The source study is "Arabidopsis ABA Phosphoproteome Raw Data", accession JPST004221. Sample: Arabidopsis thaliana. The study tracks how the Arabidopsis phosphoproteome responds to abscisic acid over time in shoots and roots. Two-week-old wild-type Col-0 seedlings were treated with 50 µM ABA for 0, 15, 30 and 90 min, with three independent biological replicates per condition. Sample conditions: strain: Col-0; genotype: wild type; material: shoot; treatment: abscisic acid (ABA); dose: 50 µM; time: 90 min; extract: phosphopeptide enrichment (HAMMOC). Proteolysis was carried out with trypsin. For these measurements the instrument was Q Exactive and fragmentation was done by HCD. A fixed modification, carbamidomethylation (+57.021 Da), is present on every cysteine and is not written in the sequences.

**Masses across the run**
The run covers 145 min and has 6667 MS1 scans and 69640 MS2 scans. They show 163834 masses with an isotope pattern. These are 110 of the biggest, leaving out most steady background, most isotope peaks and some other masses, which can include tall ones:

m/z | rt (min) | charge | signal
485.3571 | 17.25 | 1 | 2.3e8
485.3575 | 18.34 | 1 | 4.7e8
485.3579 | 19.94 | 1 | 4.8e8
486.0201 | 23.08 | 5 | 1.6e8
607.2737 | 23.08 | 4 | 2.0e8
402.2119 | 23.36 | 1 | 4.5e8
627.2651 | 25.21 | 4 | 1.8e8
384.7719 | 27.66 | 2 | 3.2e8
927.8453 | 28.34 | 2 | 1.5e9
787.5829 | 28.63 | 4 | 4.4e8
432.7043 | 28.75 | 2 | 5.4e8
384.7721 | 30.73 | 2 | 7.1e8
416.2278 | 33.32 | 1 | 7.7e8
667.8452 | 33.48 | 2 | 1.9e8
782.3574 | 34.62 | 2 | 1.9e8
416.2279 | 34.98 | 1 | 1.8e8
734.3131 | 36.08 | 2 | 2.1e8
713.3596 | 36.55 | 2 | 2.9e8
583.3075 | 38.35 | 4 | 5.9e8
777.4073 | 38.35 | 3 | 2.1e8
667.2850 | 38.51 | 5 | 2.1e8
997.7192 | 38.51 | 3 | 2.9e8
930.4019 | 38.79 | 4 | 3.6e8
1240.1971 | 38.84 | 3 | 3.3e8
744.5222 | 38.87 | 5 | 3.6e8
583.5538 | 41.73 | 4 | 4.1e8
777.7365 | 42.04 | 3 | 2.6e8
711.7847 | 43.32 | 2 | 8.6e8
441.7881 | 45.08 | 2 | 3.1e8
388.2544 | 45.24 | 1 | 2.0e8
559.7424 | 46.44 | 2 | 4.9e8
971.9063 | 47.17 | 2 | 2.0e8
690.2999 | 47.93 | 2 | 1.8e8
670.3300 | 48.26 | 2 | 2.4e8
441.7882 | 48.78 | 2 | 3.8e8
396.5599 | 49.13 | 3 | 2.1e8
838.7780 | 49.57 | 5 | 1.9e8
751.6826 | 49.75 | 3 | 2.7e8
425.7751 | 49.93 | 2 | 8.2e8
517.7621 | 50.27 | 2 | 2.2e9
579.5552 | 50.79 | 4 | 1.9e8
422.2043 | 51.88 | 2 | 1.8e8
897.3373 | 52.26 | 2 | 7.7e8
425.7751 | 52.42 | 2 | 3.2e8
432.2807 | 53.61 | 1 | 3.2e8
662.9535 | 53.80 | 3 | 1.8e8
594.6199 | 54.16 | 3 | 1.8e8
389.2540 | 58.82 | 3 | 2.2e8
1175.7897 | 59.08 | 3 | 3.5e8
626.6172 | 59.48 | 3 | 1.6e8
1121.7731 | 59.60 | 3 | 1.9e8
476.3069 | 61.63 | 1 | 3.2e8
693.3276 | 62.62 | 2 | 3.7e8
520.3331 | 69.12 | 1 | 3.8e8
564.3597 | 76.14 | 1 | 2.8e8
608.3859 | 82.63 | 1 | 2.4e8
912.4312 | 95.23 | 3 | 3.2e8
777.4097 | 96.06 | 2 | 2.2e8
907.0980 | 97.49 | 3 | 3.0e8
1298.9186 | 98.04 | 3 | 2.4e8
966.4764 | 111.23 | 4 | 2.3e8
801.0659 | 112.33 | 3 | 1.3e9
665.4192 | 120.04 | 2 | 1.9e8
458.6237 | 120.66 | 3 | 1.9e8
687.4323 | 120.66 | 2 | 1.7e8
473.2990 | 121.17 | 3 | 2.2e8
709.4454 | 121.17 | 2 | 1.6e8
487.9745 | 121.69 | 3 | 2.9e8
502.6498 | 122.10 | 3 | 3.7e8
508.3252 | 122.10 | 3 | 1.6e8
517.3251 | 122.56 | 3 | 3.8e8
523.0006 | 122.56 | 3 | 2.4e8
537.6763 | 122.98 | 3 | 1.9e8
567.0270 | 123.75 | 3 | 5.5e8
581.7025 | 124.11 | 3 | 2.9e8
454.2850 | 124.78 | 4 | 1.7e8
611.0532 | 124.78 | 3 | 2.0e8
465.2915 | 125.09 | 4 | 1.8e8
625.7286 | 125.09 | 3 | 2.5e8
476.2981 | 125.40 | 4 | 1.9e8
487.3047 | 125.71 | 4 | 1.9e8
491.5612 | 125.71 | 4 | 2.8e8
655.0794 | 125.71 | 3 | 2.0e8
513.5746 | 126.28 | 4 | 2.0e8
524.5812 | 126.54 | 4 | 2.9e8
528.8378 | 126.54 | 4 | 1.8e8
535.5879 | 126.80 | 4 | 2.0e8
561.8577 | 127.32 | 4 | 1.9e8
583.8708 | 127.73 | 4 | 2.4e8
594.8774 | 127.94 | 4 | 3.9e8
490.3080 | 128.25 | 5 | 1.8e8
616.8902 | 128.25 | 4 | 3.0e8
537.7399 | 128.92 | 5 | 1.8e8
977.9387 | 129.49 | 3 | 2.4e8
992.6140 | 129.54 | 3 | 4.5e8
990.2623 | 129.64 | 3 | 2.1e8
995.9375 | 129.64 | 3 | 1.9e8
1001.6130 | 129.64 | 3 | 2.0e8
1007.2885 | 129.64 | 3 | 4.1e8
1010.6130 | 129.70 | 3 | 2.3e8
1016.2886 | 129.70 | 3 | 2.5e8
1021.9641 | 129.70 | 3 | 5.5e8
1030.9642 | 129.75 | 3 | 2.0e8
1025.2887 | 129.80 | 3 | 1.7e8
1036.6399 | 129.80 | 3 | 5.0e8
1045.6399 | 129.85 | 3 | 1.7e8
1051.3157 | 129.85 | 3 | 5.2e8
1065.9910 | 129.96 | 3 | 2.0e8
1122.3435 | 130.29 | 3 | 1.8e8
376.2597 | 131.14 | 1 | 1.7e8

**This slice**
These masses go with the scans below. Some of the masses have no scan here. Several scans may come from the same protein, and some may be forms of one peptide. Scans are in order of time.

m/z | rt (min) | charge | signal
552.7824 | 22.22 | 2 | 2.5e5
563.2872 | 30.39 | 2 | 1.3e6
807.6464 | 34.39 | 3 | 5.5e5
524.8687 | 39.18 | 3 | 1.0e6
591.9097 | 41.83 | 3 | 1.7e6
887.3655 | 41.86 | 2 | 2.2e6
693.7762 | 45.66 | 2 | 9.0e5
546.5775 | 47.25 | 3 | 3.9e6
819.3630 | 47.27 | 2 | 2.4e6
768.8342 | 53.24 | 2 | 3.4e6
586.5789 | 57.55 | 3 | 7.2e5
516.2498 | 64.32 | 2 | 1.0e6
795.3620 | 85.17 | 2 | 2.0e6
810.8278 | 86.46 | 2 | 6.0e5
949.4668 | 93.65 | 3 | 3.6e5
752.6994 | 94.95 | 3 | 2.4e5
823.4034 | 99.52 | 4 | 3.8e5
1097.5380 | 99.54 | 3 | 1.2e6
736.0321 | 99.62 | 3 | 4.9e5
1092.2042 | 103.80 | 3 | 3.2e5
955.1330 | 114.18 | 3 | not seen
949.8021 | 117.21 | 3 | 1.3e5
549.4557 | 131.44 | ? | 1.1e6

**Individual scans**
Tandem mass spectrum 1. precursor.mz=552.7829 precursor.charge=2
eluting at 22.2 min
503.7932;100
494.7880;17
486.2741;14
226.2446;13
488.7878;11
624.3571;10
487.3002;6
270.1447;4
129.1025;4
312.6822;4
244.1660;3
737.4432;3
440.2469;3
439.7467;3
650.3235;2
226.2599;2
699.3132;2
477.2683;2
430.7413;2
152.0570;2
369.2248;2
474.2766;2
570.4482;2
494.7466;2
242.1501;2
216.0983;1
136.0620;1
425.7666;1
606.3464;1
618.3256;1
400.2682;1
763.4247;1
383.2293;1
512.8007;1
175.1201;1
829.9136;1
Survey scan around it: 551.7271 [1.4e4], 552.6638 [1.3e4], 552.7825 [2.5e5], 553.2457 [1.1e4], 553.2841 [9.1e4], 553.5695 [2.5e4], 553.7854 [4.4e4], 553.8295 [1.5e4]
Peak labels:
| m/z | ion |
|---|---|
| 503.7932 | precursor-H3PO4 2+ |
| 624.3571 | y5 |
| 487.3002 | y4 |
| 270.1447 | b3-H3PO4 |
| 129.1025 | y1-H2O |
| 312.6822 | y5 2+ |
| 244.1660 | y2 |
| 737.4432 | y6 |
| 430.7413 | b8-H3PO4 2+ |
| 369.2248 | y6 2+ |
| 425.7666 | y7 2+ |
| 606.3464 | y5-H2O |
| 400.2682 | y3 |
| 763.4247 | b7-H3PO4 |
| 383.2293 | b4-H3PO4 |
Assignment: S(ph)SLLHSRPK (0.60) or S(ph)SILHSRPK (0.25) or SS(ph)ILHSRPK (0.15)
From: Serine/threonine-protein kinase SRK2A (SRK2A, P43291) (or a close relative)

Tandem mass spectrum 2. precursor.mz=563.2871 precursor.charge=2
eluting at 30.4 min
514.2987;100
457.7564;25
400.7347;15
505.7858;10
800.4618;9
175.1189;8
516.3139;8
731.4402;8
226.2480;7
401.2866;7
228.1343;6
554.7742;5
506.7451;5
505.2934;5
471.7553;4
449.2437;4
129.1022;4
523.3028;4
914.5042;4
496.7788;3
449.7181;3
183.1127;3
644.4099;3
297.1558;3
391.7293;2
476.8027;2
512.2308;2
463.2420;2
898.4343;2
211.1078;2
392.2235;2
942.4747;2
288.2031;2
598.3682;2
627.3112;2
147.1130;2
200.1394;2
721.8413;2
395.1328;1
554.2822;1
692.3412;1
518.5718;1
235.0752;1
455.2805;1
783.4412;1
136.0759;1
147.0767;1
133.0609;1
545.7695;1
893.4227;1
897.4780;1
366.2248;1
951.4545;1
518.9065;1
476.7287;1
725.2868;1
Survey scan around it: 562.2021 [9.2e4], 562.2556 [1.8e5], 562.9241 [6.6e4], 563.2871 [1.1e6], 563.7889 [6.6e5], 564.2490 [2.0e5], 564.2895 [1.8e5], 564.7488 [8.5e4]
Peak labels:
| m/z | ion |
|---|---|
| 514.2987 | precursor-H3PO4 2+ |
| 457.7564 | y8-H3PO4 2+ |
| 400.7347 | y7-H3PO4 2+ |
| 800.4618 | y7-H3PO4 |
| 175.1189 | y1 |
| 516.3139 | y4 |
| 731.4402 | y6 |
| 401.2866 | y3 |
| 228.1343 | b2 |
| 554.7742 | precursor-NH3 2+ |
| 506.7451 | y8 2+ |
| 914.5042 | y8-H3PO4 |
| 644.4099 | y5 |
| 297.1558 | b3-H3PO4 |
| 898.4343 | y7 |
| 211.1078 | b2-NH3 |
| 288.2031 | y2 |
| 627.3112 | b6-H3PO4 |
| 200.1394 | a2 |
| 395.1328 | b3 |
| 554.2822 | precursor-H2O 2+ |
| 366.2248 | y6 2+ |
| 951.4545 | b8 |
| 725.2868 | b6 |
Assignment: LNS(ph)SKDLIR (0.99)
From: Serine/threonine-protein kinase VPS15 (VPS15, Q9M0E5)

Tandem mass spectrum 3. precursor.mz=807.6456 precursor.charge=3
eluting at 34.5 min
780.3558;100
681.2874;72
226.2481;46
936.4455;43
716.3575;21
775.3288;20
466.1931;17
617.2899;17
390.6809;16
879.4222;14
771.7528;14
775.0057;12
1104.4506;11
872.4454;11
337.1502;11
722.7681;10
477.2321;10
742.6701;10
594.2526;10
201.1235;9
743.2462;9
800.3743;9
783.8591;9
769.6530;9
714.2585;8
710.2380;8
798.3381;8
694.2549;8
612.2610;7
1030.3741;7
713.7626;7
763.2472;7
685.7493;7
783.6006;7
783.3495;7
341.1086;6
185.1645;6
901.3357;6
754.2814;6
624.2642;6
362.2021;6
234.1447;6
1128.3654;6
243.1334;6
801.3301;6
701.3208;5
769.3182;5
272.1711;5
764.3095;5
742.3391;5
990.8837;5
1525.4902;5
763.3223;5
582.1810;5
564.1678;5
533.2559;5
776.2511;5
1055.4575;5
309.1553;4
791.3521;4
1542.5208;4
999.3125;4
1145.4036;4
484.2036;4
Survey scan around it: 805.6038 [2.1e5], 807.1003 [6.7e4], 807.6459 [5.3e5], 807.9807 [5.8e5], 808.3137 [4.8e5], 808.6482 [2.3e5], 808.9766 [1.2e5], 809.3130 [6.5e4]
Peak labels:
| m/z | ion |
|---|---|
| 780.3558 | y7 |
| 681.2874 | y6 |
| 936.4455 | y9 |
| 716.3575 | y7-CH4SO |
| 617.2899 | y6-CH4SO |
| 390.6809 | y7 2+ |
| 879.4222 | y8 |
| 872.4454 | y9-CH4SO |
| 477.2321 | y4 |
| 201.1235 | a2 |
| 710.2380 | b6 |
| 612.2610 | b6-H3PO4 |
| 1030.3741 | b9-H3PO4 |
| 901.3357 | b8-H3PO4 |
| 624.2642 | y5 |
| 362.2021 | y3 |
| 234.1447 | y2 |
| 1128.3654 | b9 |
| 1525.4902 | b13-NH3 |
| 763.3223 | y7-NH3 |
| 582.1810 | b5 |
| 564.1678 | b5-H2O |
| 1542.5208 | b13 |
| 999.3125 | b8 |
| 1145.4036 | b10-H3PO4 |
| 484.2036 | b5-H3PO4 |
Assignment: EVS(ph)GEQCEEDNQGVVGM(ox)DQSK (0.99)
From: PRLI-interacting factor A (At5g19900, A0A384LM88)

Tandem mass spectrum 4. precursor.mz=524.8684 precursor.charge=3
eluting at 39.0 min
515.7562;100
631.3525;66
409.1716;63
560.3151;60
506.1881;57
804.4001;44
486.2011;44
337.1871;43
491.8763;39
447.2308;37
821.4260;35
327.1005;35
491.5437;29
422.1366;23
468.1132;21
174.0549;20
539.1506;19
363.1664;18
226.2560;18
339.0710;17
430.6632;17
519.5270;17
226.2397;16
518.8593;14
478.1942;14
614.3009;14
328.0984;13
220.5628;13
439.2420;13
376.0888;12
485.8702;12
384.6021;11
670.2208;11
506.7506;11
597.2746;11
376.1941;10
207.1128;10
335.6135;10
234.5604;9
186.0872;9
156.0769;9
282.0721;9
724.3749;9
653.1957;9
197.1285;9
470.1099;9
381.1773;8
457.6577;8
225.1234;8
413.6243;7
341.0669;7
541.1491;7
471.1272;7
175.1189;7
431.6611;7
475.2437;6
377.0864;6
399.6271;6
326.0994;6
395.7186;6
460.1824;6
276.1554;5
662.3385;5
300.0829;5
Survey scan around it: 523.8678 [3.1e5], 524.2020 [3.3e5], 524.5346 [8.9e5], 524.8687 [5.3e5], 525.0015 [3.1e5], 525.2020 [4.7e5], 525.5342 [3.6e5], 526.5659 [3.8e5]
Peak labels: nothing assigned
Assignment: no confident match

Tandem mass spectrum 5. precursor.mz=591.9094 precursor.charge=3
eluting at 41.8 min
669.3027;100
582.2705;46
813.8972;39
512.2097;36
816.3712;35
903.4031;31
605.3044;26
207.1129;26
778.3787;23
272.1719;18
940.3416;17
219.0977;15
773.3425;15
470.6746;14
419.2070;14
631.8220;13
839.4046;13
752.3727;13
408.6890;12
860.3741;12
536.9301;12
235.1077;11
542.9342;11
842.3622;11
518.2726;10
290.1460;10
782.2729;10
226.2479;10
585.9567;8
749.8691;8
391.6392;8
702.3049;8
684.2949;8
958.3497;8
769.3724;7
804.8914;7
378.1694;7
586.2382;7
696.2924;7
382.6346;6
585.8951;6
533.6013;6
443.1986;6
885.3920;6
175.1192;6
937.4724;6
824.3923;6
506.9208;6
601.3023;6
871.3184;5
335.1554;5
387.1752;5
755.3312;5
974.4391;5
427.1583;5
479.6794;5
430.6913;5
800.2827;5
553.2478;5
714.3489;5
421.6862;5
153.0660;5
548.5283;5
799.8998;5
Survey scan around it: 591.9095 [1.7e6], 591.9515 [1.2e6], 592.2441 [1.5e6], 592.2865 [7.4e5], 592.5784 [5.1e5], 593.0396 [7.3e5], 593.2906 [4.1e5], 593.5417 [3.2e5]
Peak labels:
| m/z | ion |
|---|---|
| 669.3027 | y5 |
| 582.2705 | y4 |
| 816.3712 | y6 |
| 903.4031 | y7 |
| 605.3044 | y5-CH4SO |
| 207.1129 | internal SF-CO |
| 272.1719 | y2 |
| 940.3416 | b10-H2O |
| 773.3425 | b9-H3PO4 |
| 470.6746 | b10-H2O 2+ |
| 419.2070 | y3 |
| 839.4046 | y7-CH4SO |
| 752.3727 | y6-CH4SO |
| 408.6890 | y6 2+ |
| 860.3741 | b10-H3PO4 |
| 235.1077 | internal SF |
| 518.2726 | y4-CH4SO |
| 782.2729 | b8-H2O |
| 391.6392 | b8-H2O 2+ |
| 702.3049 | b8-H3PO4 |
| 958.3497 | b10 |
| 586.2382 | precursor-NH3 3+ |
| 443.1986 | y7-H2O 2+ |
| 885.3920 | y7-H2O |
| 175.1192 | y1 |
| 871.3184 | b9 |
| 335.1554 | y5 2+ |
| 387.1752 | b9-H3PO4 2+ |
| 974.4391 | y8 |
| 427.1583 | b9-H2O 2+ |
| 479.6794 | b10 2+ |
| 430.6913 | b10-H3PO4 2+ |
| 800.2827 | b8 |
Assignment: DGSKGS(ph)STASFSYM(ox)PR (0.45) or DGS(ph)KGSSTASFSYM(ox)PR (0.40) or DGSKGSS(ph)TASFSYM(ox)PR (0.10)
From: Probable serine/threonine-protein kinase PBL11 (PBL11, P43293)

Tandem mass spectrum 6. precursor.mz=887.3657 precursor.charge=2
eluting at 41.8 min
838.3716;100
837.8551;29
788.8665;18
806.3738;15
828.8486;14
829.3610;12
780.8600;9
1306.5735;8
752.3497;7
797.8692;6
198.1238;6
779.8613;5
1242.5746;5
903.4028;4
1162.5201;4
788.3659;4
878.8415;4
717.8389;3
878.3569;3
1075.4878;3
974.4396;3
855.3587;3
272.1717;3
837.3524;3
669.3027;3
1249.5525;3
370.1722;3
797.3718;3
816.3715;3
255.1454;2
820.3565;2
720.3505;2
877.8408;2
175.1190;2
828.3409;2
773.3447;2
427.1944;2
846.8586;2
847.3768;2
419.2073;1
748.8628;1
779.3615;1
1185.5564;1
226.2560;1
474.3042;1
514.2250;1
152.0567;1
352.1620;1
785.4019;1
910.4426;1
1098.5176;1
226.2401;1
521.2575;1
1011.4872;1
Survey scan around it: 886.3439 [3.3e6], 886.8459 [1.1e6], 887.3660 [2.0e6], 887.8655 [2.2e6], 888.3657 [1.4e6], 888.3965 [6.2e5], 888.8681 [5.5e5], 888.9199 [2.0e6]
Peak labels:
| m/z | ion |
|---|---|
| 838.3716 | precursor-H3PO4 2+ |
| 780.8600 | y15-H3PO4 2+ |
| 1306.5735 | y12 |
| 752.3497 | y14-H3PO4 2+ |
| 1242.5746 | y12-CH4SO |
| 903.4028 | y7 |
| 1162.5201 | y10 |
| 878.8415 | precursor-NH3 2+ |
| 717.8389 | y13 2+ |
| 878.3569 | precursor-H2O 2+ |
| 1075.4878 | y9 |
| 974.4396 | y8 |
| 855.3587 | precursor-CH4SO 2+ |
| 272.1717 | y2 |
| 669.3027 | y5 |
| 1249.5525 | y11 |
| 370.1722 | b4-H3PO4 |
| 816.3715 | y6 |
| 255.1454 | y2-NH3 |
| 175.1190 | y1 |
| 773.3447 | b9-H3PO4 |
| 427.1944 | b5-H3PO4 |
| 419.2073 | y3 |
| 1185.5564 | y11-CH4SO |
| 514.2250 | b6-H3PO4 |
| 910.4426 | y8-CH4SO |
| 1098.5176 | y10-CH4SO |
| 1011.4872 | y9-CH4SO |
Assignment: DGS(ph)KGSSTASFSYM(ox)PR (0.99)
From: Probable serine/threonine-protein kinase PBL11 (PBL11, P43293)

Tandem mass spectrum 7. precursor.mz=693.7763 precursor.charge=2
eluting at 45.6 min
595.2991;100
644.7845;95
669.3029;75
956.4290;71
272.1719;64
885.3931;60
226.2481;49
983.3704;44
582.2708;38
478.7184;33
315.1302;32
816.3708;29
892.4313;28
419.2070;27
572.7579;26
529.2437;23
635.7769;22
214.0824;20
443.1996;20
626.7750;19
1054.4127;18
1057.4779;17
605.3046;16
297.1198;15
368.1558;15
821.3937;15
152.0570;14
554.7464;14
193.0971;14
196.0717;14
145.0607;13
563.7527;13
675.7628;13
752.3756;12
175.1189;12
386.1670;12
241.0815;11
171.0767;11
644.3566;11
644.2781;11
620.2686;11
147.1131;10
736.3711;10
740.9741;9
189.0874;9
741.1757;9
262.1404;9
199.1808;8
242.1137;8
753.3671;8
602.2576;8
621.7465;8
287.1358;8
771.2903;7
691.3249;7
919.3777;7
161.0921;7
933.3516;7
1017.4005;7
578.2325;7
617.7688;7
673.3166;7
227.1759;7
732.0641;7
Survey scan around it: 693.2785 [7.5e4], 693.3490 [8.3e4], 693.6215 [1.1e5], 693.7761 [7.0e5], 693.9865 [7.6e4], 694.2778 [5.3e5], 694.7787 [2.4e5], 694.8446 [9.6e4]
Against scan 6, this peptide measures about 387.18 Da lighter. Recurring here: scan 6's y1, y2, y3, y5 and y6.
Peak labels:
| m/z | ion |
|---|---|
| 644.7845 | precursor-H3PO4 2+ |
| 669.3029 | y5 |
| 956.4290 | y8-H3PO4 |
| 272.1719 | y2 |
| 885.3931 | y7-H3PO4 |
| 983.3704 | y7 |
| 582.2708 | y4 |
| 478.7184 | y8-H3PO4 2+ |
| 315.1302 | b4-H2O |
| 816.3708 | y6 |
| 419.2070 | y3 |
| 572.7579 | y10-H3PO4 2+ |
| 529.2437 | y9-H3PO4 2+ |
| 214.0824 | b3-H2O |
| 443.1996 | y7-H3PO4 2+ |
| 1054.4127 | y8 |
| 1057.4779 | y9-H3PO4 |
| 605.3046 | y5-CH4SO |
| 145.0607 | b2 |
| 752.3756 | y6-CH4SO |
| 175.1189 | y1 |
| 386.1670 | b5-H2O |
| 171.0767 | internal ST-H2O |
| 620.2686 | b7-H3PO4 |
| 189.0874 | internal ST |
| 621.7465 | y10 2+ |
| 919.3777 | y7-CH4SO |
| 161.0921 | internal ST-CO |
| 1017.4005 | b10-H3PO4 |
| 578.2325 | y9 2+ |
Assignment: GSSTAS(ph)FSYM(ox)PR (0.99)
From: Probable serine/threonine-protein kinase PBL11 (PBL11, P43293)

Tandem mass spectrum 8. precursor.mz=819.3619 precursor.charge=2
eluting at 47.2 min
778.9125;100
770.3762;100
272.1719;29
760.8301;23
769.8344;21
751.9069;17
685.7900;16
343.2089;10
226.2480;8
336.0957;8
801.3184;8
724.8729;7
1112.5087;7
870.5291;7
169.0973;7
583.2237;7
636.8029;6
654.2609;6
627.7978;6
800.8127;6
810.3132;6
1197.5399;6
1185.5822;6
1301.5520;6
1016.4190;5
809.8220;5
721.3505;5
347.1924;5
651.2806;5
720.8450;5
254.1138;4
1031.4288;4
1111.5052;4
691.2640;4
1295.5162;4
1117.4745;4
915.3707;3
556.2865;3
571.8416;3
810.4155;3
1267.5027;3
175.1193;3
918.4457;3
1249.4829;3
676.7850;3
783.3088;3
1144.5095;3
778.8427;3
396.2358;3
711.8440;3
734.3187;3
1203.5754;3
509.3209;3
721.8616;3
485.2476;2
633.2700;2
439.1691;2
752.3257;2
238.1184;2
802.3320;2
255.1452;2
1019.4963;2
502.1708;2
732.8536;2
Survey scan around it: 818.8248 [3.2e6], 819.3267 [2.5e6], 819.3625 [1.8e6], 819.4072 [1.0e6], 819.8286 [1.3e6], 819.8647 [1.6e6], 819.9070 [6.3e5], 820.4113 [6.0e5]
Peak labels:
| m/z | ion |
|---|---|
| 770.3762 | precursor-H3PO4 2+ |
| 272.1719 | y2 |
| 343.2089 | y3 |
| 1197.5399 | b11-H3PO4 |
| 1031.4288 | y9 |
| 1295.5162 | b11 |
| 175.1193 | y1 |
| 1144.5095 | y10 |
| 396.2358 | b4-H3PO4 |
| 509.3209 | b5-H3PO4 |
| 255.1452 | y2-NH3 |
Assignment: GRLS(ph)IGEEEEDAPR (0.90)
From: non-specific serine/threonine protein kinase (AT9943_LOCUS10940, A0A7G2EPX0)

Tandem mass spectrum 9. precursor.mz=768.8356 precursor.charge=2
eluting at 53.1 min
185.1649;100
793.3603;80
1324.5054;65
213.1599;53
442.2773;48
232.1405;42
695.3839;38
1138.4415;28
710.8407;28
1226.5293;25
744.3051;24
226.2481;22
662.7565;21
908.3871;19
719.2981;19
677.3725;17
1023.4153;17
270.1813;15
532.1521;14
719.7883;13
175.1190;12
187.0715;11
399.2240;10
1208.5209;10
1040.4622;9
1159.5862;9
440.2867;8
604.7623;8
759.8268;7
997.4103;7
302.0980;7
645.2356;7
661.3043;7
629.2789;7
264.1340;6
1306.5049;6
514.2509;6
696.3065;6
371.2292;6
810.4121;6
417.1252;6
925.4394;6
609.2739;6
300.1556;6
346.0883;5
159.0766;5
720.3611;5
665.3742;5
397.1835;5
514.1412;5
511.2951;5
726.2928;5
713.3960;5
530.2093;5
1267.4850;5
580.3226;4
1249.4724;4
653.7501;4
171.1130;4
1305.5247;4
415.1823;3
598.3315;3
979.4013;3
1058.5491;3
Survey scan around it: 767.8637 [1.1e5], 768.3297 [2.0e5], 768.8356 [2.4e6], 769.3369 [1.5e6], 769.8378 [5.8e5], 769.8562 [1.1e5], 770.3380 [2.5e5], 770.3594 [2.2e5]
Peak labels:
| m/z | ion |
|---|---|
| 185.1649 | a2 |
| 793.3603 | y7 |
| 1324.5054 | y12 |
| 213.1599 | b2 |
| 442.2773 | y4 |
| 232.1405 | y2 |
| 695.3839 | y7-H3PO4 |
| 1138.4415 | y10 |
| 1226.5293 | y12-H3PO4 |
| 744.3051 | b7 |
| 662.7565 | y12 2+ |
| 908.3871 | y8 |
| 719.2981 | y13 2+ |
| 1023.4153 | y9 |
| 270.1813 | b3 |
| 175.1190 | y1 |
| 187.0715 | internal GE |
| 399.2240 | b4 |
| 1040.4622 | y10-H3PO4 |
| 759.8268 | precursor-H2O 2+ |
| 997.4103 | b10-H3PO4 |
| 302.0980 | internal GED |
| 629.2789 | b6 |
| 1306.5049 | y12-H2O |
| 514.2509 | b5 |
| 696.3065 | y6 |
| 371.2292 | a4 |
| 810.4121 | y8-H3PO4 |
| 417.1252 | internal GEDD |
| 925.4394 | y9-H3PO4 |
| 609.2739 | y5 |
| 300.1556 | internal LGE |
| 346.0883 | internal DDD |
| 159.0766 | internal GE-CO |
| 397.1835 | y7 2+ |
| 511.2951 | y5-H3PO4 |
| 726.2928 | b7-H2O |
| 1267.4850 | y11 |
| 1249.4724 | y11-H2O |
| 653.7501 | y12-H2O 2+ |
| 171.1130 | internal LG |
| 1305.5247 | b12 |
| 415.1823 | internal LGED |
| 598.3315 | y6-H3PO4 |
Assignment: VLGEDDDPSS(ph)PIGR (0.98)
From: Clavaminate synthase-like protein At3g21360 (At3g21360, Q9LIG0)

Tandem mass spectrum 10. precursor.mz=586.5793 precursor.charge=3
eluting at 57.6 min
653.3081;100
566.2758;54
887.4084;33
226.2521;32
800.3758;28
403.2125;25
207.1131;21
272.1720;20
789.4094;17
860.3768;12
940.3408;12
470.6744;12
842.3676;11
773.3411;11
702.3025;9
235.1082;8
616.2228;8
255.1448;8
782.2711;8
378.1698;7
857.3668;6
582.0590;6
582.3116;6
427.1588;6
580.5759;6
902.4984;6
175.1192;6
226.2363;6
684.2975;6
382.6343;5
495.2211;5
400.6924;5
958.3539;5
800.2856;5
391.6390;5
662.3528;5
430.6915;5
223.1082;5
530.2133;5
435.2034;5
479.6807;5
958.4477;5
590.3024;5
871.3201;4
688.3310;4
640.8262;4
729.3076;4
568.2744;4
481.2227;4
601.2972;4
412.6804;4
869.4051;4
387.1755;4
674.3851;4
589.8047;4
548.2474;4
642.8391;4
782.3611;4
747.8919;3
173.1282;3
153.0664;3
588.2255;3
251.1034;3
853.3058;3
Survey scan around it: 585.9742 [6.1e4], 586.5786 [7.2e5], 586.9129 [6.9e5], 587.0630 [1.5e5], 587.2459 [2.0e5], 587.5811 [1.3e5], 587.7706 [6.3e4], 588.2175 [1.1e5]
Compared with scan 6, this peptide measures about 16.00 Da lighter. Shared peaks include scan 6's y1 and y2. Shifted by that mass: that scan's y3 to 403.2125, y5 to 653.3081, y6 to 800.3758, y7 to 887.4084, y8 to 958.4477.
Peak labels:
| m/z | ion |
|---|---|
| 653.3081 | y5 |
| 566.2758 | y4 |
| 887.4084 | y7 |
| 800.3758 | y6 |
| 403.2125 | y3 |
| 207.1131 | internal SF-CO |
| 272.1720 | y2 |
| 860.3768 | b10-H3PO4 |
| 940.3408 | b10-H2O |
| 470.6744 | b10-H2O 2+ |
| 773.3411 | b9-H3PO4 |
| 702.3025 | b8-H3PO4 |
| 235.1082 | internal SF |
| 255.1448 | y2-NH3 |
| 782.2711 | b8-H2O |
| 427.1588 | b9-H2O 2+ |
| 580.5759 | precursor-H2O 3+ |
| 175.1192 | y1 |
| 400.6924 | y6 2+ |
| 958.3539 | b10 |
| 800.2856 | b8 |
| 391.6390 | b8-H2O 2+ |
| 430.6915 | b10-H3PO4 2+ |
| 223.1082 | b5 2+ |
| 435.2034 | y7-H2O 2+ |
| 479.6807 | b10 2+ |
| 958.4477 | y8 |
| 871.3201 | b9 |
| 869.4051 | y7-H2O |
| 387.1755 | b9-H3PO4 2+ |
| 782.3611 | y6-H2O |
| 251.1034 | internal SY |
| 853.3058 | b9-H2O |
Assignment: DGSKGS(ph)STASFSYMPR (0.55) or DGS(ph)KGSSTASFSYMPR (0.30) or DGSKGSS(ph)TASFSYMPR (0.15)
From: Probable serine/threonine-protein kinase PBL11 (PBL11, P43293)

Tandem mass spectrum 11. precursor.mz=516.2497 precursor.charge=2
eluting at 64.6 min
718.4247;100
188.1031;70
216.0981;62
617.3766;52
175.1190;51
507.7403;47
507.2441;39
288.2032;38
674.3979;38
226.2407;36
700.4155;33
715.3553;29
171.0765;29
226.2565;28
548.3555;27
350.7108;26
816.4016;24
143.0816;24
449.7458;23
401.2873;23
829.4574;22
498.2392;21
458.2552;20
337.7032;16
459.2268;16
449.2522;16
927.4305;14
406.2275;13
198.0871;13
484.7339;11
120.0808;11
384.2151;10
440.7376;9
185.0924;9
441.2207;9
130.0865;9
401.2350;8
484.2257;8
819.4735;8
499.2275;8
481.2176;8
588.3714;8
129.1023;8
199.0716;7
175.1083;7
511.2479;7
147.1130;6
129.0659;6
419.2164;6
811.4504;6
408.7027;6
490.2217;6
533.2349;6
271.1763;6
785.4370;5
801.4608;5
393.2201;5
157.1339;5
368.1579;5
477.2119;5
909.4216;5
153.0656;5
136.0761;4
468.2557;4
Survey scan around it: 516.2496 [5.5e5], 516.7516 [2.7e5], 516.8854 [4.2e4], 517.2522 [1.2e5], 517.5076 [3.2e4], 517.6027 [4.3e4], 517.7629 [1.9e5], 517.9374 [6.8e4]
Peak labels:
| m/z | ion |
|---|---|
| 718.4247 | y6-H3PO4 |
| 188.1031 | a2 |
| 216.0981 | b2 |
| 617.3766 | y5-H3PO4 |
| 175.1190 | y1 |
| 507.7403 | precursor-NH3 2+ |
| 507.2441 | precursor-H2O 2+ |
| 288.2032 | y2 |
| 715.3553 | y5 |
| 548.3555 | y4 |
| 816.4016 | y6 |
| 401.2873 | y3 |
| 459.2268 | y7 2+ |
| 198.0871 | b2-H2O |
| 120.0808 | imm(F) |
| 819.4735 | y7-H3PO4 |
| 199.0716 | b2-NH3 |
| 408.7027 | y6 2+ |
| 533.2349 | b5-H3PO4 |
| 271.1763 | y2-NH3 |
Assignment: NTTS(ph)FIIR (0.99)
From: PRLI-interacting factor A (At5g19900, A0A384LM88)

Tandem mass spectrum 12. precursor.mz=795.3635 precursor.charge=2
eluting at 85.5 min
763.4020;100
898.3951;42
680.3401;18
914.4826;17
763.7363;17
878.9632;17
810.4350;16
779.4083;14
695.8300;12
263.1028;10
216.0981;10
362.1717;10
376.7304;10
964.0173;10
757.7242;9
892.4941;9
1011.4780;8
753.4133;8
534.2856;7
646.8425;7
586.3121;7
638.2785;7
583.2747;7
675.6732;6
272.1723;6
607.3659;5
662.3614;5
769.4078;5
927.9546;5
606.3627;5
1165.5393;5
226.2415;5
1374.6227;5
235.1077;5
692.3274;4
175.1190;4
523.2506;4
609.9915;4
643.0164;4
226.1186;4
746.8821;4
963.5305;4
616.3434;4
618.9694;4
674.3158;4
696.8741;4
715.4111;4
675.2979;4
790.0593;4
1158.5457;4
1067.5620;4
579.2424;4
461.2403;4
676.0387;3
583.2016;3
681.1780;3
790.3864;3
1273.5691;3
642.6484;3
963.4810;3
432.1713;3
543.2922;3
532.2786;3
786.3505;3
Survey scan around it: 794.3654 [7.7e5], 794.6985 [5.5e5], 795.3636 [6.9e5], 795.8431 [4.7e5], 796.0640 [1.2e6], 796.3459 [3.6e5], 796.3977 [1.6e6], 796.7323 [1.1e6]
Peak labels:
| m/z | ion |
|---|---|
| 680.3401 | y6 |
| 216.0981 | b2 |
| 1374.6227 | y12 |
| 175.1190 | y1 |
| 543.2922 | y5 |
| 786.3505 | precursor-H2O 2+ |
Assignment: TNSAGRS(ph)RHPPSSR (0.20) or TNS(ph)AGRSRHPPSSR (0.15)
From: Protein RTF1 homolog (VIP5, Q9C950), if the peptide is right

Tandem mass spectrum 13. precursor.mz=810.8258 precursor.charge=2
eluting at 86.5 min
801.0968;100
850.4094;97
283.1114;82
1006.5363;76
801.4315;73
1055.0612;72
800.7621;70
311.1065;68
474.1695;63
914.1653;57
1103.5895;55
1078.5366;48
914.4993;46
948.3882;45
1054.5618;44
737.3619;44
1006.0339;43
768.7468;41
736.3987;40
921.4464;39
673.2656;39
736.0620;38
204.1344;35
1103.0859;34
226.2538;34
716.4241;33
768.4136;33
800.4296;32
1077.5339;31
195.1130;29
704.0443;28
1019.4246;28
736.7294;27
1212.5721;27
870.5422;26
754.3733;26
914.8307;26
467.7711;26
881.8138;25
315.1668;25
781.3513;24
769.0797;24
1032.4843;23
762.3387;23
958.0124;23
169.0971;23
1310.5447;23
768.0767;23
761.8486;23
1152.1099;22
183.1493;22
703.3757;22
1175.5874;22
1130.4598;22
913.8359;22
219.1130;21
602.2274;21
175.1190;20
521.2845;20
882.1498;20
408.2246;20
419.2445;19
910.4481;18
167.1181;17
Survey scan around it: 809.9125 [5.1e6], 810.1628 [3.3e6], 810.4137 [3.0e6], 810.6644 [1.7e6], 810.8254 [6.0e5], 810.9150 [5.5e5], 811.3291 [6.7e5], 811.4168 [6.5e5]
Peak labels:
| m/z | ion |
|---|---|
| 850.4094 | y8-H3PO4 |
| 283.1114 | a2 |
| 311.1065 | b2 |
| 474.1695 | b3 |
| 948.3882 | y8 |
| 921.4464 | y9-H3PO4 |
| 673.2656 | b5 |
| 204.1344 | y2 |
| 1019.4246 | y9 |
| 1212.5721 | y11-H3PO4 |
| 1310.5447 | y11 |
| 1130.4598 | y10-NH3 |
| 602.2274 | b4 |
| 408.2246 | y4 |
Assignment: M(ox)YYQAPS(ph)EFGFGK (0.99)
From: Protein EARLY RESPONSIVE TO DEHYDRATION 15 (ERD15, Q39096)

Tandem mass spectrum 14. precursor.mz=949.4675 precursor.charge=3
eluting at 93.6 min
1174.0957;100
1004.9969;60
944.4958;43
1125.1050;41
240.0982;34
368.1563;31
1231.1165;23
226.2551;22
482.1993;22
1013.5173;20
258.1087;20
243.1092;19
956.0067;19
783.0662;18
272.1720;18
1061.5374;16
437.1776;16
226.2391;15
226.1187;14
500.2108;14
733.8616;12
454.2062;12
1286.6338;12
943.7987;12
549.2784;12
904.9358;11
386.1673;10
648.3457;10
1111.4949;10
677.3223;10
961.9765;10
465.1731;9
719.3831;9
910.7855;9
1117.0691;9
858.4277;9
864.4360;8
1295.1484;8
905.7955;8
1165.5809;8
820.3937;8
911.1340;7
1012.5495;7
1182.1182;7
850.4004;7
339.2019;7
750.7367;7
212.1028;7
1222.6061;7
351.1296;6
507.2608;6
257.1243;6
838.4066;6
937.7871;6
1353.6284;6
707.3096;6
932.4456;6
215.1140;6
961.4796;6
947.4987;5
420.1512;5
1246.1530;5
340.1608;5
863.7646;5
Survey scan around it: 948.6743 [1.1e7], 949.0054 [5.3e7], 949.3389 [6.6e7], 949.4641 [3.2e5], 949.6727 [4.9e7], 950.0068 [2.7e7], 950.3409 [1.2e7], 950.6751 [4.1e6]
Peak labels:
| m/z | ion |
|---|---|
| 1174.0957 | y20 2+ |
| 1004.9969 | y17 2+ |
| 944.4958 | y8 |
| 1125.1050 | y20-H3PO4 2+ |
| 240.0982 | b2-H2O |
| 368.1563 | b3-H2O |
| 1231.1165 | y21 2+ |
| 482.1993 | b4-H2O |
| 1013.5173 | y9-H3PO4 |
| 258.1087 | b2 |
| 243.1092 | internal QN |
| 956.0067 | y17-H3PO4 2+ |
| 272.1720 | y2 |
| 1061.5374 | y18 2+ |
| 226.1187 | internal PQ |
| 500.2108 | b4 |
| 733.8616 | y12 2+ |
| 1286.6338 | y22-NH3 2+ |
| 943.7987 | precursor-NH3 3+ |
| 549.2784 | y4 |
| 904.9358 | y15 2+ |
| 386.1673 | b3 |
| 648.3457 | y5 |
| 1111.4949 | y9 |
| 677.3223 | y11 2+ |
| 961.9765 | y16 2+ isotope |
| 719.3831 | y6 |
| 1295.1484 | y22 2+ |
| 1165.5809 | y20-NH3 2+ |
| 820.3937 | b7-H2O |
| 1012.5495 | y18-H3PO4 2+ |
| 1182.1182 | y21-H3PO4 2+ |
| 339.2019 | internal PQI |
| 212.1028 | internal NP |
| 1222.6061 | y21-NH3 2+ |
| 507.2608 | y9-H3PO4 2+ |
| 257.1243 | internal QQ |
| 838.4066 | b7 |
| 1353.6284 | y11 |
| 707.3096 | b6-H2O |
| 215.1140 | internal QN-CO |
| 961.4796 | y16 2+ |
| 1246.1530 | y22-H3PO4 2+ |
| 340.1608 | internal QNP |
| 863.7646 | y22 3+ |
Assignment: EQQNPQISIDNIINKS(ph)PQAVNYPR (0.99)
From: Probable serine/threonine-protein kinase PBL11 (PBL11, P43293)

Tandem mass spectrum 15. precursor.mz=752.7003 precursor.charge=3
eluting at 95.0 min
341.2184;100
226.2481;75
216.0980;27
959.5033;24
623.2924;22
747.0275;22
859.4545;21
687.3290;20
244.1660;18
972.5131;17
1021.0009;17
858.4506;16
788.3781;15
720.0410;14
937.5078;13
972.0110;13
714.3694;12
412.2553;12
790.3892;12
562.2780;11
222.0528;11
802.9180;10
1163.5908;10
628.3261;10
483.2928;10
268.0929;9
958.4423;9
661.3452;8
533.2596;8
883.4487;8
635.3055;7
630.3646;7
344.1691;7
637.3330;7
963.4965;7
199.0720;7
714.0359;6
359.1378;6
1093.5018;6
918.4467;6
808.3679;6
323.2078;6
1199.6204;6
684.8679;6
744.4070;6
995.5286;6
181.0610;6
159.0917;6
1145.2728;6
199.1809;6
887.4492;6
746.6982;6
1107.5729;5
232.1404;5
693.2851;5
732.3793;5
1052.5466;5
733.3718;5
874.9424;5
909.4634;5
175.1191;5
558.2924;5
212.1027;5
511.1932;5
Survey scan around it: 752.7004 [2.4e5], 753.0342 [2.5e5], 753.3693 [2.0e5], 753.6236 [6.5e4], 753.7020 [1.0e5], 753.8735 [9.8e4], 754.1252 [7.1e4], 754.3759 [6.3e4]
Peak labels:
| m/z | ion |
|---|---|
| 341.2184 | y3 |
| 216.0980 | b2 |
| 959.5033 | y9 |
| 747.0275 | precursor-NH3 3+ |
| 859.4545 | y16 2+ |
| 244.1660 | y2 |
| 972.5131 | y19-H3PO4 2+ isotope |
| 1021.0009 | y19 2+ |
| 858.4506 | y8 |
| 720.0410 | precursor-H3PO4 3+ |
| 937.5078 | y18 2+ |
| 972.0110 | y19-H3PO4 2+ |
| 412.2553 | y4 |
| 802.9180 | y15 2+ |
| 1163.5908 | y11 |
| 483.2928 | y5 |
| 958.4423 | b18 2+ |
| 630.3646 | y6 |
| 199.0720 | b2-NH3 |
| 1093.5018 | b10 |
| 808.3679 | b7 |
| 323.2078 | y3-H2O |
| 1199.6204 | b12-H3PO4 |
| 744.4070 | y7 |
| 995.5286 | b10-H3PO4 |
| 746.6982 | precursor-H2O 3+ |
| 1052.5466 | b11-H3PO4 |
| 909.4634 | b18-H3PO4 2+ |
Assignment: SQS(ph)GVLRN(deam)GLGFTNNFAAPPK (0.90)
From: Polyadenylate-binding protein-interacting protein 10 (CID10, Q9SG10)

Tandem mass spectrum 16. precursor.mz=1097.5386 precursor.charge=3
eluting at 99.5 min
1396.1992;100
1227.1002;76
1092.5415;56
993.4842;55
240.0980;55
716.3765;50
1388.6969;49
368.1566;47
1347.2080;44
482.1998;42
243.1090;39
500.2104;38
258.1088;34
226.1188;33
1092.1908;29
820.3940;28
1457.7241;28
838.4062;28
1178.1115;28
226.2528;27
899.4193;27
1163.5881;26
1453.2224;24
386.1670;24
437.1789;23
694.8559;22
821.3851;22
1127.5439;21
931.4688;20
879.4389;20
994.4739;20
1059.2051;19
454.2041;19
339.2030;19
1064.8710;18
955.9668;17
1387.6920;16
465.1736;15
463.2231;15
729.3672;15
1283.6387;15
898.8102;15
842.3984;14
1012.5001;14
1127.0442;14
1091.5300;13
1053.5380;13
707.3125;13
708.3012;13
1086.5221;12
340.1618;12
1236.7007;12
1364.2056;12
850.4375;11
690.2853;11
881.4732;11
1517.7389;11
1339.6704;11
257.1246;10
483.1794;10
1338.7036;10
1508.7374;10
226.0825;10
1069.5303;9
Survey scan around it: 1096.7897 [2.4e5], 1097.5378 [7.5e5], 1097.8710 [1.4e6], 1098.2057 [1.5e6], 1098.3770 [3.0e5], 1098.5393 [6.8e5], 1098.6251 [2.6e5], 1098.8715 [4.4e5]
Relative to scan 14, the neutral mass is about 444.21 Da heavier. The peaks in common include that scan's b2, b3, b4 and b7. Shifted by that mass: scan 14's y2 to 716.3765 (y6 here), y4 to 993.4842 (y8 here), y5 to 1092.5415 (y9 here), y6 to 1163.5881 (y10 here), y8 to 1388.6969 (y12 here).
Peak labels:
| m/z | ion |
|---|---|
| 1396.1992 | y24 2+ |
| 1227.1002 | y21 2+ |
| 1092.5415 | y9 |
| 993.4842 | y8 |
| 240.0980 | b2-H2O |
| 716.3765 | y6 |
| 1388.6969 | y12 |
| 368.1566 | b3-H2O |
| 1347.2080 | y24-H3PO4 2+ |
| 482.1998 | b4-H2O |
| 243.1090 | internal QN |
| 500.2104 | b4 |
| 258.1088 | b2 |
| 226.1188 | internal PQ |
| 820.3940 | b7-H2O |
| 1457.7241 | y13-H3PO4 |
| 838.4062 | b7 |
| 1178.1115 | y21-H3PO4 2+ |
| 899.4193 | y15 2+ |
| 1163.5881 | y10 |
| 1453.2224 | y25 2+ |
| 386.1670 | b3 |
| 694.8559 | y12 2+ |
| 821.3851 | b7-NH3 |
| 1127.5439 | y19 2+ isotope |
| 879.4389 | y7 |
| 339.2030 | internal PQI |
| 1064.8710 | precursor-H3PO4 3+ |
| 955.9668 | y16 2+ |
| 1387.6920 | y24-NH3 2+ |
| 463.2231 | y4 |
| 729.3672 | y13-H3PO4 2+ |
| 1283.6387 | y22 2+ |
| 842.3984 | y14 2+ |
| 1012.5001 | y17 2+ |
| 1127.0442 | y19 2+ |
| 1091.5300 | precursor-H2O 3+ |
| 707.3125 | b6-H2O |
| 708.3012 | b6-NH3 |
| 340.1618 | internal QNP |
| 1364.2056 | y24-CH4SO 2+ |
| 850.4375 | y15-H3PO4 2+ |
| 257.1246 | internal QQ |
| 483.1794 | b4-NH3 |
| 1508.7374 | y26-NH3 2+ |
| 1069.5303 | y18 2+ |
Assignment: EQQNPQISIDNIINKS(ph)PQAVNYPRPSIM(ox) (0.99)
From: Probable serine/threonine-protein kinase PBL11 (PBL11, P43293)

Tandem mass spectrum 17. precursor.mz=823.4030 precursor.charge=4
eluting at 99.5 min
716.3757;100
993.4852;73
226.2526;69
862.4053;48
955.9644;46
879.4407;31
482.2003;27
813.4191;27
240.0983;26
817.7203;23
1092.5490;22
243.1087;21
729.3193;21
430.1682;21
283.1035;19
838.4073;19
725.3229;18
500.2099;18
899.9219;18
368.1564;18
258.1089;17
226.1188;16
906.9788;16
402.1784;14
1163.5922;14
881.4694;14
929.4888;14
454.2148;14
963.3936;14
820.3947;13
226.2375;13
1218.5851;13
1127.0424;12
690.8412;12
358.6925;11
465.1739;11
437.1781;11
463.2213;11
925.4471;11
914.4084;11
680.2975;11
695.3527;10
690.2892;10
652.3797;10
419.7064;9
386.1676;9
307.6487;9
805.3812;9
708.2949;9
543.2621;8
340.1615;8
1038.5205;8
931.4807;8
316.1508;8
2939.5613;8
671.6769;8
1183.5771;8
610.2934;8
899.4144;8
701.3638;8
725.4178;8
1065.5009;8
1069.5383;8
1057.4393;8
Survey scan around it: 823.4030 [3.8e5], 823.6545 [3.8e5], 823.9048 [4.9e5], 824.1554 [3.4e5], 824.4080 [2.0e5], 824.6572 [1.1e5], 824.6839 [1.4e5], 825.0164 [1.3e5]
The same neutral mass as scan 16, in a different charge state and at about the same time. Shared peaks include scan 16's y7, y8, y9, y10, y15 2+, y16 2+, y18 2+ and y19 2+.
Peak labels:
| m/z | ion |
|---|---|
| 716.3757 | y6 |
| 993.4852 | y8 |
| 862.4053 | y7-NH3 |
| 955.9644 | y16 2+ |
| 879.4407 | y7 |
| 482.2003 | b4-H2O |
| 240.0983 | b2-H2O |
| 1092.5490 | y9 |
| 243.1087 | internal QN |
| 838.4073 | b7 |
| 725.3229 | b6 |
| 500.2099 | b4 |
| 368.1564 | b3-H2O |
| 258.1089 | b2 |
| 226.1188 | internal PQ |
| 906.9788 | y16-H3PO4 2+ |
| 1163.5922 | y10 |
| 929.4888 | y8-CH4SO |
| 820.3947 | b7-H2O |
| 1218.5851 | y21-NH3 2+ |
| 1127.0424 | y19 2+ |
| 358.6925 | y6 2+ |
| 463.2213 | y4 |
| 925.4471 | b8 |
| 652.3797 | y6-CH4SO |
| 386.1676 | b3 |
| 708.2949 | b6-NH3 |
| 340.1615 | internal QNP |
| 1038.5205 | b9 |
| 316.1508 | internal SID |
| 1183.5771 | y20 2+ |
| 899.4144 | y15 2+ |
| 1069.5383 | y18 2+ |
Assignment: EQQNPQISIDNIINKS(ph)PQAVNYPRPSIM(ox) (0.99)
From: Probable serine/threonine-protein kinase PBL11 (PBL11, P43293)

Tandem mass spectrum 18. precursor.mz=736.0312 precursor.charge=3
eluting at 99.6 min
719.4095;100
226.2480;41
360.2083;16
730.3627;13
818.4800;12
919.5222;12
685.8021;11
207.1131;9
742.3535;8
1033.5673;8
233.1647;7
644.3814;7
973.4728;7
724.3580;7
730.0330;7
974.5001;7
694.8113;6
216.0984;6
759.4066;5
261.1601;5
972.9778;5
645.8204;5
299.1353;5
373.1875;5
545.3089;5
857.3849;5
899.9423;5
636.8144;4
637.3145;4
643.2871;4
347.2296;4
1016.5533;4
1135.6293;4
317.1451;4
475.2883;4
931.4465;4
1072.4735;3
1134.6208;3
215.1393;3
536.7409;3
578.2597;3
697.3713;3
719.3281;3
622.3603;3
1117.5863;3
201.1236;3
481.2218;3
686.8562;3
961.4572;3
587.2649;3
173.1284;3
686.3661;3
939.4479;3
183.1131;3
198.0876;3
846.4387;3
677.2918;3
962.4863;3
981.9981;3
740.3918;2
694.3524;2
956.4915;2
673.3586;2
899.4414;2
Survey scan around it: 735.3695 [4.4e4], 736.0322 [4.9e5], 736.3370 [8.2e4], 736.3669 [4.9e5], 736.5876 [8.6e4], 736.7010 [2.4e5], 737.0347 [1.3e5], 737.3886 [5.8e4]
Peak labels:
| m/z | ion |
|---|---|
| 719.4095 | y6 |
| 360.2083 | y6 2+ |
| 730.3627 | precursor-NH3 3+ |
| 818.4800 | y7 |
| 919.5222 | y8 |
| 685.8021 | b12-H2O 2+ |
| 742.3535 | b6 |
| 1033.5673 | y9 |
| 644.3814 | b6-H3PO4 |
| 724.3580 | y13-NH3 2+ |
| 730.0330 | precursor-H2O 3+ |
| 974.5001 | b9-H3PO4 |
| 694.8113 | b12 2+ |
| 216.0984 | internal SQ |
| 759.4066 | b7-H3PO4 |
| 645.8204 | b12-H3PO4 2+ |
| 299.1353 | internal SQT-H2O |
| 373.1875 | internal PFQ |
| 545.3089 | b5-H3PO4 |
| 857.3849 | b7 |
| 643.2871 | b5 |
| 347.2296 | y3 |
| 1016.5533 | y9-NH3 |
| 1135.6293 | y10 isotope |
| 317.1451 | internal SQT |
| 475.2883 | y4 |
| 1072.4735 | b9 |
| 1134.6208 | y10 |
| 536.7409 | b9 2+ |
| 578.2597 | b10-H2O 2+ |
| 622.3603 | y5 |
| 1117.5863 | y10-NH3 |
| 201.1236 | internal TV |
| 587.2649 | b10 2+ |
| 173.1284 | internal TV-CO |
| 183.1131 | internal TV-H2O |
| 198.0876 | internal SQ-H2O |
| 846.4387 | b8-H3PO4 |
Assignment: S(ph)FSKLVDSQTNTVPFQSLK (0.55) or SFS(ph)KLVDSQTNTVPFQSLK (0.45)
From: hypothetical protein (At5g39590, A0A178UH81)

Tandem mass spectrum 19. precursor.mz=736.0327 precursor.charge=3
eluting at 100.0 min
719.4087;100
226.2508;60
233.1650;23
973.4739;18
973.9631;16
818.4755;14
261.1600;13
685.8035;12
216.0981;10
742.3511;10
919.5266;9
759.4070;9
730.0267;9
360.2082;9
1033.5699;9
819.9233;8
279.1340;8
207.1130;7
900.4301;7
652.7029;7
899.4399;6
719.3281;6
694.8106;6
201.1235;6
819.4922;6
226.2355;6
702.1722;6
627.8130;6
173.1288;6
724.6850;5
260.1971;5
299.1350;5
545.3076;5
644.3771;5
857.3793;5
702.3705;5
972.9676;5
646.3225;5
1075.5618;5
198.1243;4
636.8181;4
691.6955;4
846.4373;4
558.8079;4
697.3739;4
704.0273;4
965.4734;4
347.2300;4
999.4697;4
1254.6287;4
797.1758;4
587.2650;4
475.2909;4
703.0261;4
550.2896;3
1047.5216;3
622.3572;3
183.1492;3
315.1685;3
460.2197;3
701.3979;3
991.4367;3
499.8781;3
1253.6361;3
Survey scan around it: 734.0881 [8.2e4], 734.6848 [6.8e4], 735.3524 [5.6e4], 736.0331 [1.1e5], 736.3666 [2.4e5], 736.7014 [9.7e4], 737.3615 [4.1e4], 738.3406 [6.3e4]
Peak labels:
| m/z | ion |
|---|---|
| 719.4087 | y6 |
| 818.4755 | y7 |
| 685.8035 | b12-H2O 2+ |
| 216.0981 | internal SQ |
| 742.3511 | b6 |
| 919.5266 | y8 |
| 759.4070 | b7-H3PO4 |
| 730.0267 | precursor-H2O 3+ |
| 360.2082 | y6 2+ |
| 1033.5699 | y9 |
| 694.8106 | b12 2+ |
| 201.1235 | internal TV |
| 173.1288 | internal TV-CO |
| 260.1971 | y2 |
| 545.3076 | b5-H3PO4 |
| 644.3771 | b6-H3PO4 |
| 857.3793 | b7 |
| 846.4373 | b8-H3PO4 |
| 558.8079 | y10-H2O 2+ |
| 347.2300 | y3 |
| 587.2650 | b10 2+ |
| 475.2909 | y4 |
| 622.3572 | y5 |
| 315.1685 | internal NTV |
| 460.2197 | internal PFQS |
| 701.3979 | y6-H2O |
Assignment: S(ph)FSKLVDSQTNTVPFQSLK (0.65) or SFS(ph)KLVDSQTNTVPFQSLK (0.30)
From: hypothetical protein (At5g39590, A0A178UH81)

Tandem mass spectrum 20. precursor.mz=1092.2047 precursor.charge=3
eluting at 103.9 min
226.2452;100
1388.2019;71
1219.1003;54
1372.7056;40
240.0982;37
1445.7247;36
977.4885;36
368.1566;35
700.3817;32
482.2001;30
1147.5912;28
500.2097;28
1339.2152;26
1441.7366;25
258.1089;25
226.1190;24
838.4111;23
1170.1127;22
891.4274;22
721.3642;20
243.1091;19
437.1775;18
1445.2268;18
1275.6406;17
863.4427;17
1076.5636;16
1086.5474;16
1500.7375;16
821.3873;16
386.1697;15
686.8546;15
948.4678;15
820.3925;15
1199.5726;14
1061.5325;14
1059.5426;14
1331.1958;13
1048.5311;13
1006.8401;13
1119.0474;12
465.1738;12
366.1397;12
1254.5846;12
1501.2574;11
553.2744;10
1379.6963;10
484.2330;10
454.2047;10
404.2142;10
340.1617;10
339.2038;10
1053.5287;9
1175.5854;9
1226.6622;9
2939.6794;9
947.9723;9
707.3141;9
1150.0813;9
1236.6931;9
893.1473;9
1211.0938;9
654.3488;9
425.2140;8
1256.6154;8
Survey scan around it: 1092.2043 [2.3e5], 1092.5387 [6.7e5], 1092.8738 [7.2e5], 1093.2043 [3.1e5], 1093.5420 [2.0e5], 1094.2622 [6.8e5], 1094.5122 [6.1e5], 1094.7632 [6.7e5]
Compared with scan 17, this peptide measures about 15.99 Da lighter. Shared peaks include scan 17's b2, b3, b4 and b7. Moved by the same mass: scan 17's y6 to 700.3817, y7 to 863.4427, y8 to 977.4885, y9 to 1076.5636, y10 to 1147.5912.
Peak labels:
| m/z | ion |
|---|---|
| 1388.2019 | y24 2+ |
| 1219.1003 | y21 2+ |
| 1372.7056 | y12 |
| 240.0982 | b2-H2O |
| 1445.7247 | y25 2+ isotope |
| 977.4885 | y8 |
| 368.1566 | b3-H2O |
| 700.3817 | y6 |
| 482.2001 | b4-H2O |
| 1147.5912 | y10 |
| 500.2097 | b4 |
| 1339.2152 | y24-H3PO4 2+ |
| 1441.7366 | y13-H3PO4 |
| 258.1089 | b2 |
| 226.1190 | internal PQ |
| 838.4111 | b7 |
| 1170.1127 | y21-H3PO4 2+ |
| 891.4274 | y15 2+ |
| 721.3642 | y13-H3PO4 2+ |
| 243.1091 | internal QN |
| 1445.2268 | y25 2+ |
| 1275.6406 | y11 |
| 863.4427 | y7 |
| 1076.5636 | y9 |
| 1500.7375 | y26-NH3 2+ |
| 821.3873 | b7-NH3 |
| 386.1697 | b3 |
| 686.8546 | y12 2+ |
| 948.4678 | y16 2+ isotope |
| 820.3925 | b7-H2O |
| 1061.5325 | y18 2+ |
| 1059.5426 | precursor-H3PO4 3+ |
| 1119.0474 | y19 2+ |
| 1379.6963 | y24-NH3 2+ |
| 340.1617 | internal QNP |
| 339.2038 | internal PQI |
| 1175.5854 | y20 2+ |
| 1226.6622 | y22-H3PO4 2+ |
| 947.9723 | y16 2+ |
| 707.3141 | b6-H2O |
| 654.3488 | internal PQISID |
Assignment: EQQNPQISIDNIINKS(ph)PQAVNYPRPSIM (0.99)
From: Probable serine/threonine-protein kinase PBL11 (PBL11, P43293)

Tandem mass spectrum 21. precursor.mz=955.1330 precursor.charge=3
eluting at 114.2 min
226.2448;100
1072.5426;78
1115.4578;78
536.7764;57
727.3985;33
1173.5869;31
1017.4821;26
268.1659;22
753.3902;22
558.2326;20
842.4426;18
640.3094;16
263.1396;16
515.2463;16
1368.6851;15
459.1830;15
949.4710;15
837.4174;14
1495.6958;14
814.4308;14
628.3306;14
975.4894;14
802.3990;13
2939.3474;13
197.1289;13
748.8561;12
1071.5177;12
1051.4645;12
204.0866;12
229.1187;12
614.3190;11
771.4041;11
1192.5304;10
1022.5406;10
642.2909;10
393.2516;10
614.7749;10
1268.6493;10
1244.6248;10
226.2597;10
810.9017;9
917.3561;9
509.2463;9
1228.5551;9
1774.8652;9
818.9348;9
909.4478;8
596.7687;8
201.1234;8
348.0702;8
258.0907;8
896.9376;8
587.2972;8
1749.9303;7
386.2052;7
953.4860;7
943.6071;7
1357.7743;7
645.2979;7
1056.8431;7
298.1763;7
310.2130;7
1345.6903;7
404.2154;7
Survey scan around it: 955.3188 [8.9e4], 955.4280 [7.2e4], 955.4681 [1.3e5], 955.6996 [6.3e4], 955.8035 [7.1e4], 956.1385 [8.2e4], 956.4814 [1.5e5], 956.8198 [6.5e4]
Peak labels:
| m/z | ion |
|---|---|
| 1115.4578 | y9 |
| 727.3985 | b8 |
| 1017.4821 | y9-H3PO4 |
| 268.1659 | internal PAV |
| 558.2326 | y9 2+ |
| 515.2463 | b6 |
| 1368.6851 | b14 |
| 459.1830 | y7 2+ |
| 1495.6958 | y13 |
| 814.4308 | b9 |
| 628.3306 | b7 |
| 1071.5177 | b11 |
| 1051.4645 | y9-CH4SO |
| 614.7749 | y10 2+ |
| 917.3561 | y7 |
| 509.2463 | y9-H3PO4 2+ |
| 1774.8652 | y16-H2O |
| 896.9376 | y16 2+ |
| 386.2052 | b5 |
| 298.1763 | internal PVT |
| 310.2130 | internal VLP |
Assignment: SGGIAELVSPCPVTPAVLPTPM(ox)FS(ph)PSR (0.65) or SGGIAELVSPCPVTPAVLPTPM(ox)FSPS(ph)R (0.25)
From: PRLI-interacting factor A (At5g19900, A0A384LM88)

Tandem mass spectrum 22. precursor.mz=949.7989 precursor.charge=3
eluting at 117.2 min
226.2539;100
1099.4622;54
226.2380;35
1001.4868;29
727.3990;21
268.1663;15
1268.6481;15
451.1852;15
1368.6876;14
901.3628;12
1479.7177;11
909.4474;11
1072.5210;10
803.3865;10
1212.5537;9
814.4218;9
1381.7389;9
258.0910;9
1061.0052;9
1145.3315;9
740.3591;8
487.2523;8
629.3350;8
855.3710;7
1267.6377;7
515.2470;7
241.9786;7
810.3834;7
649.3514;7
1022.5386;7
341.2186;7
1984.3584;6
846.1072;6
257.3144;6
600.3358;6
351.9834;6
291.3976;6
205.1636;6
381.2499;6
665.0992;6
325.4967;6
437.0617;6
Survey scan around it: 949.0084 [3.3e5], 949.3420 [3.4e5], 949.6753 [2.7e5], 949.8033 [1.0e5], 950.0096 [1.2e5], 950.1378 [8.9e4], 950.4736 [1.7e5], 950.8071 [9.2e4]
Peak labels:
| m/z | ion |
|---|---|
| 1099.4622 | y9 |
| 1001.4868 | y9-H3PO4 |
| 727.3990 | b8 |
| 268.1663 | internal PAV |
| 451.1852 | y7 2+ |
| 1368.6876 | b14 |
| 901.3628 | y7 |
| 1479.7177 | y13 |
| 803.3865 | y7-H3PO4 |
| 1212.5537 | y10 |
| 814.4218 | b9 |
| 1381.7389 | y13-H3PO4 |
| 258.0910 | internal PC |
| 1061.0052 | y19 2+ |
| 740.3591 | y13 2+ |
| 487.2523 | a6 |
| 1267.6377 | b13 |
| 515.2470 | b6 |
| 381.2499 | internal PAVL |
Assignment: SGGIAELVSPCPVTPAVLPTPMFS(ph)PSR (0.65) or SGGIAELVSPCPVTPAVLPTPMFSPS(ph)R (0.20)
From: PRLI-interacting factor A (At5g19900, A0A384LM88)

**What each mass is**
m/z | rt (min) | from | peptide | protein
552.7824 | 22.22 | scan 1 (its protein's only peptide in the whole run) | S(ph)SLLHSRPK (site uncertain) | SRK2A (or a close relative) (rests on one peptide)
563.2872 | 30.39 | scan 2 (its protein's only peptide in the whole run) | LNS(ph)SKDLIR | VPS15 (rests on one peptide)
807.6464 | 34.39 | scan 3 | EVS(ph)GEQCEEDNQGVVGM(ox)DQSK | PRLI-interacting factor A (A0A384LM88)
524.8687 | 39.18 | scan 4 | unknown | -
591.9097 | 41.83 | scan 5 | DGSKGS(ph)STASFSYM(ox)PR (site uncertain) | PBL11
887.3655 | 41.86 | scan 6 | DGS(ph)KGSSTASFSYM(ox)PR | PBL11
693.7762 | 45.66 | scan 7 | GSSTAS(ph)FSYM(ox)PR | PBL11
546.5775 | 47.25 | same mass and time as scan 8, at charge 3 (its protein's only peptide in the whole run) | GRLS(ph)IGEEEEDAPR | non-specific serine/threonine protein kinase (A0A7G2EPX0) (rests on one peptide)
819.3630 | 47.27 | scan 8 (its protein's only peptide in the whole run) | GRLS(ph)IGEEEEDAPR | non-specific serine/threonine protein kinase (A0A7G2EPX0) (rests on one peptide)
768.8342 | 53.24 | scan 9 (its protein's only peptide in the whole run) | VLGEDDDPSS(ph)PIGR | At3g21360 (rests on one peptide)
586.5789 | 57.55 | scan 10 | DGSKGS(ph)STASFSYMPR (site uncertain) | PBL11
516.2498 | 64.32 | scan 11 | NTTS(ph)FIIR | PRLI-interacting factor A (A0A384LM88)
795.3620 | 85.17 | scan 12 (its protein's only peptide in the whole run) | TNSAGRS(ph)RHPPSSR (only a guess) | VIP5, if the peptide is right (rests on one peptide)
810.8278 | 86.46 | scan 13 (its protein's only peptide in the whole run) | M(ox)YYQAPS(ph)EFGFGK | ERD15 (rests on one peptide)
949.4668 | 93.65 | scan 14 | EQQNPQISIDNIINKS(ph)PQAVNYPR | PBL11
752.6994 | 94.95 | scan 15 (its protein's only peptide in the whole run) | SQS(ph)GVLRN(deam)GLGFTNNFAAPPK | CID10 (rests on one peptide)
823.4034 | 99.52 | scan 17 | EQQNPQISIDNIINKS(ph)PQAVNYPRPSIM(ox) | PBL11
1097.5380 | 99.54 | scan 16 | EQQNPQISIDNIINKS(ph)PQAVNYPRPSIM(ox) | PBL11
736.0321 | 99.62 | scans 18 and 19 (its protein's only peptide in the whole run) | S(ph)FSKLVDSQTNTVPFQSLK (site uncertain) | hypothetical protein (A0A178UH81) (rests on one peptide)
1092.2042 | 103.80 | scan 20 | EQQNPQISIDNIINKS(ph)PQAVNYPRPSIM | PBL11
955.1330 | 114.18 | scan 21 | SGGIAELVSPCPVTPAVLPTPM(ox)FS(ph)PSR (site uncertain) | PRLI-interacting factor A (A0A384LM88)
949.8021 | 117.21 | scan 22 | SGGIAELVSPCPVTPAVLPTPMFS(ph)PSR (site uncertain) | PRLI-interacting factor A (A0A384LM88)
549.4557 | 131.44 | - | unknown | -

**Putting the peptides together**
- Scans 3, 11, 21 and 22: 3 peptides of PRLI-interacting factor A (At5g19900, A0A384LM88). These scans cover residues 188-195, 199-225 and 453-473 of its 494 residues.
- Scans 5, 6, 7, 10, 14, 16, 17 and 20: 4 peptides of Probable serine/threonine-protein kinase PBL11 (PBL11, P43293). These scans cover residues 27-42 and 362-389 of its 389 residues.